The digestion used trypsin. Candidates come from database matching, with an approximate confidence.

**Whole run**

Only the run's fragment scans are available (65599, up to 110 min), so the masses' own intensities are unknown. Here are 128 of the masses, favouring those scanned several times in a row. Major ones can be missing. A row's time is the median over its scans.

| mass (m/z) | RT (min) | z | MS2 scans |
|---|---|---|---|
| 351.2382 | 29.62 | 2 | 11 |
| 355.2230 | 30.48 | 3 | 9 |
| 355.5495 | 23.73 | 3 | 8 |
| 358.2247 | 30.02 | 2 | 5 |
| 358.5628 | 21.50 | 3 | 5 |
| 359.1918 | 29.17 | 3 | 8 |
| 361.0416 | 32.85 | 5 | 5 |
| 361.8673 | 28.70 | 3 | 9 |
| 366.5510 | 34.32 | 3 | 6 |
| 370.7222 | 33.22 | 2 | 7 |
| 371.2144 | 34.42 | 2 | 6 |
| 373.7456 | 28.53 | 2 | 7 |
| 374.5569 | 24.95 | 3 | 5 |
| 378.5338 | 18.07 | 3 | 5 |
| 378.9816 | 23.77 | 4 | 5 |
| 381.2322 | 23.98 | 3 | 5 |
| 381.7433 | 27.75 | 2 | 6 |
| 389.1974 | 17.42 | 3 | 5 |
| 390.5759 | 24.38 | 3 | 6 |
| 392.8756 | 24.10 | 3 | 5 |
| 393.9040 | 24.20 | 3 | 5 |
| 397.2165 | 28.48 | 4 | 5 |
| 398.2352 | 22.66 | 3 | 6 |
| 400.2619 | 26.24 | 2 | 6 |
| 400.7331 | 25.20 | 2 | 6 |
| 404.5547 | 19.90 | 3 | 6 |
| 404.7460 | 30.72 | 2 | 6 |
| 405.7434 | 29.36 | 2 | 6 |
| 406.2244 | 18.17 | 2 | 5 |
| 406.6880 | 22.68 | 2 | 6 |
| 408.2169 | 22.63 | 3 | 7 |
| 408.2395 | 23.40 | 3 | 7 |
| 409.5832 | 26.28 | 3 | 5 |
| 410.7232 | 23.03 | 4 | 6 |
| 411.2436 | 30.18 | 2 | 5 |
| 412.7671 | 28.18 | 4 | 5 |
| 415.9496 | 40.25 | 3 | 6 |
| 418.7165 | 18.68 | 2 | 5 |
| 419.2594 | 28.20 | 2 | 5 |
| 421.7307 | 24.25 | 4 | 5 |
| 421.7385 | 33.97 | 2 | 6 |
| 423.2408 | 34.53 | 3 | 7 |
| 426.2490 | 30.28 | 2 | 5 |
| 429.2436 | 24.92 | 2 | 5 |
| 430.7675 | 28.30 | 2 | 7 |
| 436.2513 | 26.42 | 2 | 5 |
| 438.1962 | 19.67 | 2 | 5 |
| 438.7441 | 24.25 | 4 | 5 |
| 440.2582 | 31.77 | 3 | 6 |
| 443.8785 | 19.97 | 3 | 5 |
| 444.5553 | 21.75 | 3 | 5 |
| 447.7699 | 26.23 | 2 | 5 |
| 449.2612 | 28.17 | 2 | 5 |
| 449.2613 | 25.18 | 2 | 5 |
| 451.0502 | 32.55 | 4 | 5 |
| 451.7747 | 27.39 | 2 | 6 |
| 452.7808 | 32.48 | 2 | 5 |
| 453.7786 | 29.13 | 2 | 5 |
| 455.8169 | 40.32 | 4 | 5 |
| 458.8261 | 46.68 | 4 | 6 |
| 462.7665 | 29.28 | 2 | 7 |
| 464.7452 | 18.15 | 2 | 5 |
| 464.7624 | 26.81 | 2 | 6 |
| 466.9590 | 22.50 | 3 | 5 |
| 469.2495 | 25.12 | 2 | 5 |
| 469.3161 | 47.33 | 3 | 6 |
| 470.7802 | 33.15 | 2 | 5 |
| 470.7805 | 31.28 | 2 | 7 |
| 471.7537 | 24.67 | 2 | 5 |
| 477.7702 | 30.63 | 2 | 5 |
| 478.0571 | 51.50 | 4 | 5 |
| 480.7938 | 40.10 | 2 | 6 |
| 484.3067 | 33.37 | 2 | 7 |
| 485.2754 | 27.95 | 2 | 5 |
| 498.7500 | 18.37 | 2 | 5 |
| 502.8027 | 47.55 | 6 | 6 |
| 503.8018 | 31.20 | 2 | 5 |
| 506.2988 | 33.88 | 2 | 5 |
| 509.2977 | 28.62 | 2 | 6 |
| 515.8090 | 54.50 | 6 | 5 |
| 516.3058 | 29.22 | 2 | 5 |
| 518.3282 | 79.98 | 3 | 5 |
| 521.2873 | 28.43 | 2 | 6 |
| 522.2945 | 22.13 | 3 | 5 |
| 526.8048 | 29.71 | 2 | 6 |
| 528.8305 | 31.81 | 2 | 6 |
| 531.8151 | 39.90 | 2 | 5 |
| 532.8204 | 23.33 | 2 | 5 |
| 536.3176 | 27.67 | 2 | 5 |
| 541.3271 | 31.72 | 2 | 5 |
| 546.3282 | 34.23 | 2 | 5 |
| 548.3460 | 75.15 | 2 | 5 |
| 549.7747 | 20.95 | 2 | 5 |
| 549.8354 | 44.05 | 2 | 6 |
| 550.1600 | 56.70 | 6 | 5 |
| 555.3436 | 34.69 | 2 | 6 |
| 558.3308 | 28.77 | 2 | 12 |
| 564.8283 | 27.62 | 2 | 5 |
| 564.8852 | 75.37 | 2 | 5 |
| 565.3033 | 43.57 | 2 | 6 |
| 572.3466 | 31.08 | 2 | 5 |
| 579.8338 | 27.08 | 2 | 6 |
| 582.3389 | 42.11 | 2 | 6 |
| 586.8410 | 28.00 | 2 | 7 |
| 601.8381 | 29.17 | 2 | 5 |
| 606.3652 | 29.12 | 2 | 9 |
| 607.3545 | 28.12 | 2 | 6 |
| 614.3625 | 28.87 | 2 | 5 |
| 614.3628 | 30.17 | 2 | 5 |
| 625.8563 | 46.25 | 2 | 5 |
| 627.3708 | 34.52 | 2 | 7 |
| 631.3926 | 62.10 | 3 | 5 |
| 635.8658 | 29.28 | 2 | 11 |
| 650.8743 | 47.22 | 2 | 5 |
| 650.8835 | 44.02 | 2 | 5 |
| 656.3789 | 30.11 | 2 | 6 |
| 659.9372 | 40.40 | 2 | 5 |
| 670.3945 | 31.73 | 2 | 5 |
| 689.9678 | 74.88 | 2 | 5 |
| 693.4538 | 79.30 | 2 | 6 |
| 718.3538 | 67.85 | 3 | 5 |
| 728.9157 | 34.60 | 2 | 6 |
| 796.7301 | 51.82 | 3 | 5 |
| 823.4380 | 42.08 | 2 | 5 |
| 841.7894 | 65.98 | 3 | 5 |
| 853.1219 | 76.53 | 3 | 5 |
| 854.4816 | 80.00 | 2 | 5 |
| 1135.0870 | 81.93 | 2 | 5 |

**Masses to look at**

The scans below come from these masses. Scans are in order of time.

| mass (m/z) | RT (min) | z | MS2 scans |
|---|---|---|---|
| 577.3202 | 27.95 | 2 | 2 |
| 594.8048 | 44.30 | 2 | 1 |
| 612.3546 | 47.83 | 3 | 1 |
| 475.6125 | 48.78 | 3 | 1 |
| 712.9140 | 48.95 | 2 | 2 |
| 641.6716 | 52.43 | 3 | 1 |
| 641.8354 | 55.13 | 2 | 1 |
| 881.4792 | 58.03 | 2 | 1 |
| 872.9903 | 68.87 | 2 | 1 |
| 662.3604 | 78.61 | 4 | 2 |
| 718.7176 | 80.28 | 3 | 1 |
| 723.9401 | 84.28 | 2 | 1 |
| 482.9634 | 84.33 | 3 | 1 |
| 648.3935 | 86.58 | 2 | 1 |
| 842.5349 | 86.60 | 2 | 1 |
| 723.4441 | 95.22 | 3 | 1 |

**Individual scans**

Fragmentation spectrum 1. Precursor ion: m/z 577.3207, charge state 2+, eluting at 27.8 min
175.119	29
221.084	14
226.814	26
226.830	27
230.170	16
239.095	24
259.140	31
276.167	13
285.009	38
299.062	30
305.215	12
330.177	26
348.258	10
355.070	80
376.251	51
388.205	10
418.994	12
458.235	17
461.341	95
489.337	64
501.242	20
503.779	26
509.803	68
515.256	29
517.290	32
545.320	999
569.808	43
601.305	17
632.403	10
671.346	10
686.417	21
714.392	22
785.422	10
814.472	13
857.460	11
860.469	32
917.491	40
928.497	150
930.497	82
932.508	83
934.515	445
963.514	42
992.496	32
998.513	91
First choice: [+304.2071]-AIM[+15.9949]NQTR
Posterior probability: 90%
Annotated peaks:
175.119: y_1
259.140: y_2-NH3
276.167: y_2
305.215: cleaved tag
348.258: a_1
376.251: b_1
461.341: a_2
489.337: b_2
501.242: y_4-NH3
545.320: p-CH4SO++
601.305: y_5-CH4SO
686.417: b_4-CH4SO
714.392: y_6-CH4SO
814.472: b_5-CH4SO
860.469: b_5-H2O

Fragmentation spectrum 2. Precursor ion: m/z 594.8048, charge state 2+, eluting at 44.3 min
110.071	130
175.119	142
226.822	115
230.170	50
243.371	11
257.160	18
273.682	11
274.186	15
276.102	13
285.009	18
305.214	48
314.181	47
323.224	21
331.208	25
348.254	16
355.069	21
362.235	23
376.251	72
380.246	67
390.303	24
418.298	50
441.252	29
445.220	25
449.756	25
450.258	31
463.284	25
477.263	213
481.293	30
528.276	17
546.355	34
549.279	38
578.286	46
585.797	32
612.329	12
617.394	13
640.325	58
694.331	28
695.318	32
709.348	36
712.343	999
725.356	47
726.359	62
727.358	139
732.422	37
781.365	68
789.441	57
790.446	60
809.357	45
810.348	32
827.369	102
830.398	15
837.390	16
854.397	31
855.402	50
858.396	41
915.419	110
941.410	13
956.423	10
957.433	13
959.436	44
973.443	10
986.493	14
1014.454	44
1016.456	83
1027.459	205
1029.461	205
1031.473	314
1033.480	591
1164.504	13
First choice: [+304.2071]-GN[+0.9840]YSMGVR
Posterior probability: 99%
Annotated peaks:
175.119: y_1
257.160: y_2-NH3
274.186: y_2
276.102: int(SMG)
305.214: cleaved tag
314.181: y_3-NH3
331.208: y_3
362.235: b_1
445.220: y_4-NH3
477.263: b_2
549.279: y_5
585.797: p-H2O++
612.329: a_3
640.325: b_3
694.331: y_6-H2O
695.318: y_6-NH3
709.348: b_4-H2O
712.343: y_6
727.358: b_4
809.357: y_7-H2O
810.348: y_7-NH3
827.369: y_7
830.398: a_5
858.396: b_5
915.419: b_6

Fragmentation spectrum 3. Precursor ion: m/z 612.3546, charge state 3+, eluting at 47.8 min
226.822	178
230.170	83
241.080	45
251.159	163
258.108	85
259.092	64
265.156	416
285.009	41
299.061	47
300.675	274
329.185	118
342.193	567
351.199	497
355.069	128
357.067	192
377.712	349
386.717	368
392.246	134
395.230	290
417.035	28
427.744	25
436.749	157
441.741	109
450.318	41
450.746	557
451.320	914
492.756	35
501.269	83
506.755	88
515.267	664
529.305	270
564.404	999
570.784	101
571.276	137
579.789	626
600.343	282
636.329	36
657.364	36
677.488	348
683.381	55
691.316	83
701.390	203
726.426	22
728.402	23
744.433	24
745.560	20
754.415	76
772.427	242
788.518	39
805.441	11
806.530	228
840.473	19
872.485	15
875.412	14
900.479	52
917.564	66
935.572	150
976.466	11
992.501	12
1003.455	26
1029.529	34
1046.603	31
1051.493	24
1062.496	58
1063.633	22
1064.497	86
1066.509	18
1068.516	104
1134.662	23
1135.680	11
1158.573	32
First choice: [+304.2071]-SHATAQEEILK[+304.2071]
Posterior probability: 99%
Annotated peaks:
241.080: int(EE-H2O)
258.108: int(QE)
259.092: int(EE)
265.156: b_2++
300.675: b_3++
342.193: b_4-H2O++
351.199: b_4++
377.712: b_5-H2O++
386.717: b_5++
392.246: b_1
441.741: b_6-H2O++
450.746: b_6++
451.320: y_1
506.755: b_7-NH3++
515.267: b_7++
529.305: b_2
564.404: y_2
570.784: b_8-H2O++
571.276: b_8-NH3++
579.789: b_8++
600.343: b_3
636.329: b_9++
677.488: y_3
683.381: b_4-H2O
701.390: b_4
744.433: a_5
754.415: b_5-H2O
772.427: b_5
788.518: y_4-H2O
806.530: y_4
872.485: a_6
900.479: b_6
917.564: y_5-H2O
935.572: y_5
1029.529: b_7
1046.603: y_6-NH3
1063.633: y_6
1134.662: y_7
1158.573: b_8

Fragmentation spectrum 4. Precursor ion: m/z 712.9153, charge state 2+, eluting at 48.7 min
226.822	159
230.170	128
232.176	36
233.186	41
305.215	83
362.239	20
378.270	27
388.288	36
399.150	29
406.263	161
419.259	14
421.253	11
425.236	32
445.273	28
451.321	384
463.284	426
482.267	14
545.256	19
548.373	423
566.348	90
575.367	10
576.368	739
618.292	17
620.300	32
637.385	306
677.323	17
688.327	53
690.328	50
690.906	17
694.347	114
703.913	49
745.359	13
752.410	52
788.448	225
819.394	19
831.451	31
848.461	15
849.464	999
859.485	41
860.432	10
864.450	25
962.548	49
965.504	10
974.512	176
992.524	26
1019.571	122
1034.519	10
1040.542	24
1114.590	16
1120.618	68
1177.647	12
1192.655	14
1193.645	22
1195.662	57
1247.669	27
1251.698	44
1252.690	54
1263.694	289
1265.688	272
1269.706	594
First choice: [+304.2071]-TGIPDADK[+304.2071]
Posterior probability: 99%
Annotated peaks:
305.215: cleaved tag
378.270: a_1
399.150: int(PDAD)
406.263: b_1
425.236: y_5++
445.273: b_2-H2O
451.321: y_1
463.284: b_2
548.373: a_3
566.348: y_2
576.368: b_3
637.385: y_3
703.913: p-H2O++
752.410: y_4
788.448: b_5
831.451: y_5-H2O
849.464: y_5
859.485: b_6
962.548: y_6
974.512: b_7
1019.571: y_7

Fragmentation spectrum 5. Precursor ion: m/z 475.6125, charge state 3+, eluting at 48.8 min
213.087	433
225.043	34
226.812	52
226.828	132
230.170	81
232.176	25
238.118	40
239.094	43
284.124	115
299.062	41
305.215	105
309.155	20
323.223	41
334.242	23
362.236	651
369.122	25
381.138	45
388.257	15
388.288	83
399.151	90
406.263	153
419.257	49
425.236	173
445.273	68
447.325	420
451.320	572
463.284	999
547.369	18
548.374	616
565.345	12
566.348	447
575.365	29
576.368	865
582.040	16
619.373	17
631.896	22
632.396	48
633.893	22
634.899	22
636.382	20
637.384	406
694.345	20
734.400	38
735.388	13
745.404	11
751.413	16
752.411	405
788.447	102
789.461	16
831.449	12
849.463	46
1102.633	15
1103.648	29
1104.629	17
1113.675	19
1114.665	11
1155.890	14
The same neutral mass as scan 4, in a different charge state and at about the same time. Recurring here: that scan's b_3, b_5, y_1, y_2, y_3, y_4, y_5 and y_5++.
First choice: [+304.2071]-TGIPDADK[+304.2071]
Posterior probability: 99%
Annotated peaks:
213.087: int(PD)
284.124: int(PDA)
305.215: cleaved tag
399.151: int(PDAD)
406.263: b_1
425.236: y_5++
445.273: b_2-H2O
451.320: y_1
463.284: b_2
548.374: a_3
566.348: y_2
576.368: b_3
619.373: y_3-H2O
637.384: y_3
734.400: y_4-H2O
735.388: y_4-NH3
752.411: y_4
788.447: b_5
831.449: y_5-H2O
849.463: y_5

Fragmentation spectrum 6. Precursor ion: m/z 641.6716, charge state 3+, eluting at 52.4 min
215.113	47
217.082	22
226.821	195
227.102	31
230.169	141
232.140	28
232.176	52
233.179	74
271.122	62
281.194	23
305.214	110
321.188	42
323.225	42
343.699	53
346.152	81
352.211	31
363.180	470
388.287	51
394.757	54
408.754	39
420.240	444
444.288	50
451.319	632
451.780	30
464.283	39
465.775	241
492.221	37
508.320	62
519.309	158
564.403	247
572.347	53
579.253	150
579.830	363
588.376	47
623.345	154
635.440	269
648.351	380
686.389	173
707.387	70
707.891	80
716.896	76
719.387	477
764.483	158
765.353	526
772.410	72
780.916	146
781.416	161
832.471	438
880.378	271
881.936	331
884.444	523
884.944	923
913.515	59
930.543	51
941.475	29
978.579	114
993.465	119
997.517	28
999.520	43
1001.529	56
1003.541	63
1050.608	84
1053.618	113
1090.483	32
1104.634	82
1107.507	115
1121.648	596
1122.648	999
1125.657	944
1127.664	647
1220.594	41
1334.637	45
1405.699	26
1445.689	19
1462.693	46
First choice: [+304.2071]-RQNLNIDSVSEMRG
Posterior probability: 99%
Annotated peaks:
215.113: y_2-NH3
232.140: y_2
305.214: cleaved tag
343.699: b_3-NH3++
346.152: y_3-NH3
352.211: b_3++
363.180: y_3
408.754: b_4++
465.775: b_5++
492.221: y_4
572.347: b_2-NH3
579.253: y_5
579.830: b_7++
623.345: b_8++
686.389: b_3-NH3
707.387: b_10-H2O++
707.891: b_10-H2O++ 13C
765.353: y_7
772.410: b_11-NH3++
780.916: b_11++
781.416: b_11++ 13C
880.378: y_8
913.515: b_5-NH3
930.543: b_5
993.465: y_9
1090.483: y_10-NH3
1107.507: y_10
1220.594: y_11
1334.637: y_12
1462.693: y_13

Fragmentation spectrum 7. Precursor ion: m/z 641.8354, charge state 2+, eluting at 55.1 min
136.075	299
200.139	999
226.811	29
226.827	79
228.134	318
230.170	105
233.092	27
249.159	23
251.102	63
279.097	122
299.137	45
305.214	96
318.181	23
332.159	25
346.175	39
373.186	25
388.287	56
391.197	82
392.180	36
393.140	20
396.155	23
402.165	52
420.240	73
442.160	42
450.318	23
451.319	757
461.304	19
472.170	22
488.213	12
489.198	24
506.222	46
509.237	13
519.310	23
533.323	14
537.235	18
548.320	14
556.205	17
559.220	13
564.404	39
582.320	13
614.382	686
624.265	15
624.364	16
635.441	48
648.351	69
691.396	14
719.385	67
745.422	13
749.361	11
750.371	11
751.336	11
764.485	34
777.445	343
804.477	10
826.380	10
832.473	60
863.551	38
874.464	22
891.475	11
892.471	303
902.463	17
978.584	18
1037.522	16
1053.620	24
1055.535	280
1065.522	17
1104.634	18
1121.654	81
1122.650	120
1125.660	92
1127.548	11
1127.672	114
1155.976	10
First choice: NIYDYYK[+304.2071]
Posterior probability: 98%
Annotated peaks:
136.075: imm. Y
200.139: a_2
228.134: b_2
251.102: int(YD-CO)
279.097: int(YD)
305.214: cleaved tag
373.186: b_3-H2O
391.197: b_3
392.180: int(IYD)
442.160: int(YDY)
451.319: y_1
488.213: b_4-H2O
489.198: b_4-NH3
506.222: b_4
614.382: y_2
777.445: y_3
874.464: y_4-H2O
892.471: y_4
1037.522: y_5-H2O
1055.535: y_5

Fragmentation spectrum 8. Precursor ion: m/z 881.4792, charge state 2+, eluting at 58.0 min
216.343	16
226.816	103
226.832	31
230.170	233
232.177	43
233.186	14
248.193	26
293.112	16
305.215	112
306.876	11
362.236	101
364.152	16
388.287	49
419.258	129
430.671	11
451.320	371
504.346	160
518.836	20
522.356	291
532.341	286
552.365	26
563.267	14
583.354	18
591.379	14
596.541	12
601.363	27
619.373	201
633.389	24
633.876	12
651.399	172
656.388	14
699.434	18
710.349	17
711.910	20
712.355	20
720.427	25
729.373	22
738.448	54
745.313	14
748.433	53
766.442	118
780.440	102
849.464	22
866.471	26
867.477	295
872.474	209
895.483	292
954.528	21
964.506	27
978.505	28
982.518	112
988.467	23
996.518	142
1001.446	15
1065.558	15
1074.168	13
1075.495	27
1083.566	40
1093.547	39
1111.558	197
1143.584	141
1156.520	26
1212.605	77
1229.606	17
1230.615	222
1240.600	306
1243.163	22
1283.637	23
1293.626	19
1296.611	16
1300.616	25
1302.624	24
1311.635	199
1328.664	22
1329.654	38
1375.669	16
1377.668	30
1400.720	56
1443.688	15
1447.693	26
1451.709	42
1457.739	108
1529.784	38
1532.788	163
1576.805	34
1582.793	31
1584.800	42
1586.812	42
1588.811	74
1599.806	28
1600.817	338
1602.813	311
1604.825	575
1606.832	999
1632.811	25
First choice: [+304.2071]-GGISFESEEAK[+304.2071]
Posterior probability: 99%
Annotated peaks:
305.215: cleaved tag
362.236: b_1
364.152: int(SFE)
419.258: b_2
451.320: y_1
504.346: a_3
522.356: y_2
532.341: b_3
591.379: a_4
601.363: b_4-H2O
619.373: b_4
633.389: y_3-H2O
651.399: y_3
738.448: a_5
748.433: b_5-H2O
766.442: b_5
780.440: y_4
849.464: y_5-H2O
867.477: y_5
872.474: p-H2O++
895.483: b_6
964.506: b_7-H2O
978.505: y_6-H2O
982.518: b_7
996.518: y_6
1083.566: a_8
1093.547: b_8-H2O
1111.558: b_8
1143.584: y_7
1212.605: y_8-H2O
1230.615: y_8
1240.600: b_9
1283.637: a_10
1293.626: b_10-H2O
1311.635: b_10
1400.720: y_10

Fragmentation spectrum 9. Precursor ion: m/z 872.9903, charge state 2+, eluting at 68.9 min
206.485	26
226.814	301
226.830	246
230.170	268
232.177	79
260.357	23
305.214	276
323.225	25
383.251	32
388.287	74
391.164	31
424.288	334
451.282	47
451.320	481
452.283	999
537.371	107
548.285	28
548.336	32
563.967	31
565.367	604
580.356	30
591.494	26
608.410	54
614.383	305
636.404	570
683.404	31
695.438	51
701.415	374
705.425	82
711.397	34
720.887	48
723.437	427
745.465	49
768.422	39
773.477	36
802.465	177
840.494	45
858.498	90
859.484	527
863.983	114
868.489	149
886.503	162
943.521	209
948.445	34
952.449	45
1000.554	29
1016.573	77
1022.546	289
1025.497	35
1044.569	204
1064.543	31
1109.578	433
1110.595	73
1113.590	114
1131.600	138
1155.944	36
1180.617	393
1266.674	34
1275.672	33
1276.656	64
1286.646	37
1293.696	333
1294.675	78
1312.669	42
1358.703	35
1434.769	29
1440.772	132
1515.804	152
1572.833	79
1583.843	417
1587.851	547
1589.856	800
First choice: [+304.2071]-FIASYGTSYK[+304.2071]
Posterior probability: 99%
Annotated peaks:
305.214: cleaved tag
424.288: a_1
451.320: y_1
452.283: b_1
537.371: a_2
565.367: b_2
608.410: a_3
614.383: y_2
636.404: b_3
683.404: y_3-H2O
695.438: a_4
701.415: y_3
705.425: b_4-H2O
723.437: b_4
802.465: y_4
858.498: a_5
859.484: y_5
863.983: p-H2O++
868.489: b_5-H2O
886.503: b_5
943.521: b_6
1016.573: a_7
1022.546: y_6
1044.569: b_7
1109.578: y_7
1113.590: b_8-H2O
1131.600: b_8
1180.617: y_8
1266.674: a_9
1276.656: b_9-H2O
1293.696: y_9
1294.675: b_9

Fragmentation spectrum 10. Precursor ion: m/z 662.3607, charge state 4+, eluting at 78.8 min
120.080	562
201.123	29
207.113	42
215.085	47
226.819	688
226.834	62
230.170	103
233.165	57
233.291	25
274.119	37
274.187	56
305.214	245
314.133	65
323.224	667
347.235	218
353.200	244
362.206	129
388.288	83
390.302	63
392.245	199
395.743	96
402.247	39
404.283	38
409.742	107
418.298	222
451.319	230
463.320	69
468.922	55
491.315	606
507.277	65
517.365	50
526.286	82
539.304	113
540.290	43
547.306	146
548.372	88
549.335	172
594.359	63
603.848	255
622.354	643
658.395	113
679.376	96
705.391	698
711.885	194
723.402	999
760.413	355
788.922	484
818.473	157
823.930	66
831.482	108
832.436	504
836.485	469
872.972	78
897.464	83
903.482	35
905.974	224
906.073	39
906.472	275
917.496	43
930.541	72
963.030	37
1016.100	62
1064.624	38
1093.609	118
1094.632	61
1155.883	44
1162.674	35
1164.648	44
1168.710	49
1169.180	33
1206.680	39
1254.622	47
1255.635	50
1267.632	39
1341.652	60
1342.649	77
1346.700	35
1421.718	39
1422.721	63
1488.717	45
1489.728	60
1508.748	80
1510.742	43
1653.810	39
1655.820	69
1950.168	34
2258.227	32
First choice: no peptide assigned

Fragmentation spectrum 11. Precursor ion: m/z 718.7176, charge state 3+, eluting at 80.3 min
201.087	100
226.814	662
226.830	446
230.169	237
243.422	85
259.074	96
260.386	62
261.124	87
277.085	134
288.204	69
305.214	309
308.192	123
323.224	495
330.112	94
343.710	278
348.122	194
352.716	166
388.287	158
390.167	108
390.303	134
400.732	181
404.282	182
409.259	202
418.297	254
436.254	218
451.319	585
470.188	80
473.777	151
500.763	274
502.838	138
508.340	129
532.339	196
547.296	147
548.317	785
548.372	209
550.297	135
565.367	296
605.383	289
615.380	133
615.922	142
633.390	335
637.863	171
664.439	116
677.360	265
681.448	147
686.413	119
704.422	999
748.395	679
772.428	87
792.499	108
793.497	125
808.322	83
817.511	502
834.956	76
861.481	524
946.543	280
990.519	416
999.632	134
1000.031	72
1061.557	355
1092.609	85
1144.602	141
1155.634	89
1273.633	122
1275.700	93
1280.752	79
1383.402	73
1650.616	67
First choice: [+304.2071]-VQTAIEM[+15.9949]AEIAEPYIR
Posterior probability: 99%
Annotated peaks:
201.087: int(AE)
259.074: int(EM[+15.9949]-H2O)
261.124: int(PY)
277.085: int(EM[+15.9949])
288.204: y_2
305.214: cleaved tag
330.112: int(EM[+15.9949]A-H2O)
348.122: int(EM[+15.9949]A)
390.167: int(IEM[+15.9949])
404.282: b_1
532.339: b_2
548.317: y_4
615.380: b_3-H2O
633.390: b_3
677.360: y_5
686.413: b_4-H2O
704.422: b_4
748.395: y_6
817.511: b_5
861.481: y_7
946.543: b_6
990.519: y_8
1061.557: y_9
1144.602: y_10-CH4SO
1273.633: y_11-CH4SO

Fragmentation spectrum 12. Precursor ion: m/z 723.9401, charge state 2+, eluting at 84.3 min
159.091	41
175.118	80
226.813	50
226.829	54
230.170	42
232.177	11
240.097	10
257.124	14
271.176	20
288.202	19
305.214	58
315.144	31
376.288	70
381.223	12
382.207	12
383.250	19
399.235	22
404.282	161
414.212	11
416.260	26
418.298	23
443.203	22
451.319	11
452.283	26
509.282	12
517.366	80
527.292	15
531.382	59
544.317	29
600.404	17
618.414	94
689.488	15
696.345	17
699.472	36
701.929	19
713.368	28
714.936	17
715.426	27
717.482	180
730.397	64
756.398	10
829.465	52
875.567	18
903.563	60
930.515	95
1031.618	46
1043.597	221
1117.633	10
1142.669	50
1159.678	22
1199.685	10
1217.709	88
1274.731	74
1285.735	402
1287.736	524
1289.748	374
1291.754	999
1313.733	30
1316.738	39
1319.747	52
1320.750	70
First choice: [+304.2071]-VLTVWQQLR
Posterior probability: 99%
Annotated peaks:
159.091: imm. W
175.118: y_1
271.176: y_2-NH3
288.202: y_2
305.214: cleaved tag
376.288: a_1
399.235: y_3-NH3
404.282: b_1
414.212: int(VWQ)
416.260: y_3
443.203: int(WQQ)
517.366: b_2
527.292: y_4-NH3
544.317: y_4
600.404: b_3-H2O
618.414: b_3
689.488: a_4
699.472: b_4-H2O
713.368: y_5-NH3
714.936: p-H2O++
715.426: p-NH3++
717.482: b_4
730.397: y_5
829.465: y_6
875.567: a_5
903.563: b_5
930.515: y_7
1031.618: b_6
1043.597: y_8
1159.678: b_7

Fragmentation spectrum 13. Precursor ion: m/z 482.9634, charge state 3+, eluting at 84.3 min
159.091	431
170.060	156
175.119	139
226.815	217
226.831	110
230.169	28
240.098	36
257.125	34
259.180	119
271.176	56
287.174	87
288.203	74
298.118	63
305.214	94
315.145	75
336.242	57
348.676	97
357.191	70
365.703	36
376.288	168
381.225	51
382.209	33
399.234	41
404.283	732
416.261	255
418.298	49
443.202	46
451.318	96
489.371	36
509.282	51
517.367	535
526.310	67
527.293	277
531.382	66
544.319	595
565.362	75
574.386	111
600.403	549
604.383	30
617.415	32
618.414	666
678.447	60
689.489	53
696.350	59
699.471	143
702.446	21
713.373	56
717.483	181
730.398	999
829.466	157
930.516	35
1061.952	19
The same neutral mass as scan 12, in a different charge state and at about the same time. Shared peaks include that scan's b_4, y_1, y_2, y_3, y_4, y_5, y_6 and y_7.
First choice: [+304.2071]-VLTVWQQLR
Posterior probability: 99%
Annotated peaks:
159.091: imm. W
175.119: y_1
257.125: int(QQ)
271.176: y_2-NH3
288.203: y_2
305.214: cleaved tag
315.145: int(WQ)
357.191: y_5-NH3++
365.703: y_5++
376.288: a_1
399.234: y_3-NH3
404.283: b_1
416.261: y_3
443.202: int(WQQ)
489.371: a_2
517.367: b_2
526.310: y_4-H2O
527.293: y_4-NH3
544.319: y_4
600.403: b_3-H2O
618.414: b_3
689.489: a_4
699.471: b_4-H2O
713.373: y_5-NH3
717.483: b_4
730.398: y_5
829.466: y_6
930.516: y_7

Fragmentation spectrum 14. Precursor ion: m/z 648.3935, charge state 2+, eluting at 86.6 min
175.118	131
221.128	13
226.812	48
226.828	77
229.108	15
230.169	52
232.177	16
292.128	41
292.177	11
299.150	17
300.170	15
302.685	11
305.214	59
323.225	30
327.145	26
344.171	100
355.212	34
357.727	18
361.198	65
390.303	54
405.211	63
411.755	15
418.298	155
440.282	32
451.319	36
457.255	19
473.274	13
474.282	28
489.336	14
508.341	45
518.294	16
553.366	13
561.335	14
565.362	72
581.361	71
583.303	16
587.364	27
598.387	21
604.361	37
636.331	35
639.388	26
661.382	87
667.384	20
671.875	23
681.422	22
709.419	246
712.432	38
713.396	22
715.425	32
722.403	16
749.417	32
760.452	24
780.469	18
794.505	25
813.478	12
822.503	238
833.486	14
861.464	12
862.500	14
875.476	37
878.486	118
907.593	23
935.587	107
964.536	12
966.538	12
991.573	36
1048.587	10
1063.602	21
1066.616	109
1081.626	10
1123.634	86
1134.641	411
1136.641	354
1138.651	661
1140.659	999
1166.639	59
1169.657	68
First choice: [+304.2071]-LYQLIWR
Posterior probability: 99%
Annotated peaks:
175.118: y_1
305.214: cleaved tag
344.171: y_2-NH3
361.198: y_2
390.303: a_1
405.211: int(YQL)
418.298: b_1
457.255: y_3-NH3
474.282: y_3
518.294: int(YQLI)
553.366: a_2
581.361: b_2
587.364: y_4
639.388: p-H2O++
681.422: a_3
709.419: b_3
715.425: y_5
794.505: a_4
822.503: b_4
861.464: y_6-NH3
878.486: y_6
907.593: a_5
935.587: b_5

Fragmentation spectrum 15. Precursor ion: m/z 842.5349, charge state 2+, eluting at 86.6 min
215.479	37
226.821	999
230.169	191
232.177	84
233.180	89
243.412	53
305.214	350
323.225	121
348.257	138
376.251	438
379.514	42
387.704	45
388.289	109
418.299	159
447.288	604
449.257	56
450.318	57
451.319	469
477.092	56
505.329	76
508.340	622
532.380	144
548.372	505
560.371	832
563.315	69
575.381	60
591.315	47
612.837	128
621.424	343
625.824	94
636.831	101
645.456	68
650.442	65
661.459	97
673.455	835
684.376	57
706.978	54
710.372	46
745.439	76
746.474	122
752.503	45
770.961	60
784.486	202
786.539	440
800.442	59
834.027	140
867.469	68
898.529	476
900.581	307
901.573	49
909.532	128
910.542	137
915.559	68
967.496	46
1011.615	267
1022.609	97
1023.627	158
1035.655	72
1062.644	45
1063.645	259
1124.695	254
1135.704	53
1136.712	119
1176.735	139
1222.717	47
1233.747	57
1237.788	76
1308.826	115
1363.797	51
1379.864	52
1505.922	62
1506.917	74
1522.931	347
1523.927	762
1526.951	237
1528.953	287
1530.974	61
First choice: [+304.2071]-AAILINYLGK[+304.2071]
Posterior probability: 99%
Annotated peaks:
305.214: cleaved tag
348.257: a_1
376.251: b_1
447.288: b_2
451.319: y_1
508.340: y_2
532.380: a_3
560.371: b_3
621.424: y_3
645.456: a_4
673.455: b_4
784.486: y_4
786.539: b_5
834.027: p-NH3++
898.529: y_5
900.581: b_6
1011.615: y_6
1035.655: a_7
1063.645: b_7
1124.695: y_7
1176.735: b_8
1233.747: b_9
1237.788: y_8
1308.826: y_9

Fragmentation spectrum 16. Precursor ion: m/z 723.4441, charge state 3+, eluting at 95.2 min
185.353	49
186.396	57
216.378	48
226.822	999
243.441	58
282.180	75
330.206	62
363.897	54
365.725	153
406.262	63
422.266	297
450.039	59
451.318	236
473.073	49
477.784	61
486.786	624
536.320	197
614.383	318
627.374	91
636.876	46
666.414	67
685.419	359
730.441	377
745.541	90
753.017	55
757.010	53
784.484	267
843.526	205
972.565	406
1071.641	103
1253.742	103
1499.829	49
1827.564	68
First choice: [+304.2071]-LSGPALEVLSIVAYK[+304.2071]
Posterior probability: 99%
Annotated peaks:
282.180: int(PAL)
451.318: y_1
614.383: y_2
685.419: y_3
730.441: b_5
784.484: y_4
843.526: b_6
972.565: b_7
1071.641: b_8
1253.742: b_10-H2O

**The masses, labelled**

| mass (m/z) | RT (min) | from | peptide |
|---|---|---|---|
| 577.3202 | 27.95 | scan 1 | [+304.2071]-AIM[+15.9949]NQTR |
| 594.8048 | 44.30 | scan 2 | [+304.2071]-GN[+0.9840]YSMGVR |
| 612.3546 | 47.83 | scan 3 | [+304.2071]-SHATAQEEILK[+304.2071] |
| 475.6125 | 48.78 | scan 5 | [+304.2071]-TGIPDADK[+304.2071] |
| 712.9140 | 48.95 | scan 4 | [+304.2071]-TGIPDADK[+304.2071] |
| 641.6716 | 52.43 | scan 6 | [+304.2071]-RQNLNIDSVSEMRG |
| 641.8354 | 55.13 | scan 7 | NIYDYYK[+304.2071] |
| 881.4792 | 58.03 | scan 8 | [+304.2071]-GGISFESEEAK[+304.2071] |
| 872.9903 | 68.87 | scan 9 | [+304.2071]-FIASYGTSYK[+304.2071] |
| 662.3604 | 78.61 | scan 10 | unknown |
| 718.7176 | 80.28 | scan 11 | [+304.2071]-VQTAIEM[+15.9949]AEIAEPYIR |
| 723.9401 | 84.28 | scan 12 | [+304.2071]-VLTVWQQLR |
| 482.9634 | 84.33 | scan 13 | [+304.2071]-VLTVWQQLR |
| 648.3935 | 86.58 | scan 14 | [+304.2071]-LYQLIWR |
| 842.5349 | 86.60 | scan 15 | [+304.2071]-AAILINYLGK[+304.2071] |
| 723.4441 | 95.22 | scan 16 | [+304.2071]-LSGPALEVLSIVAYK[+304.2071] |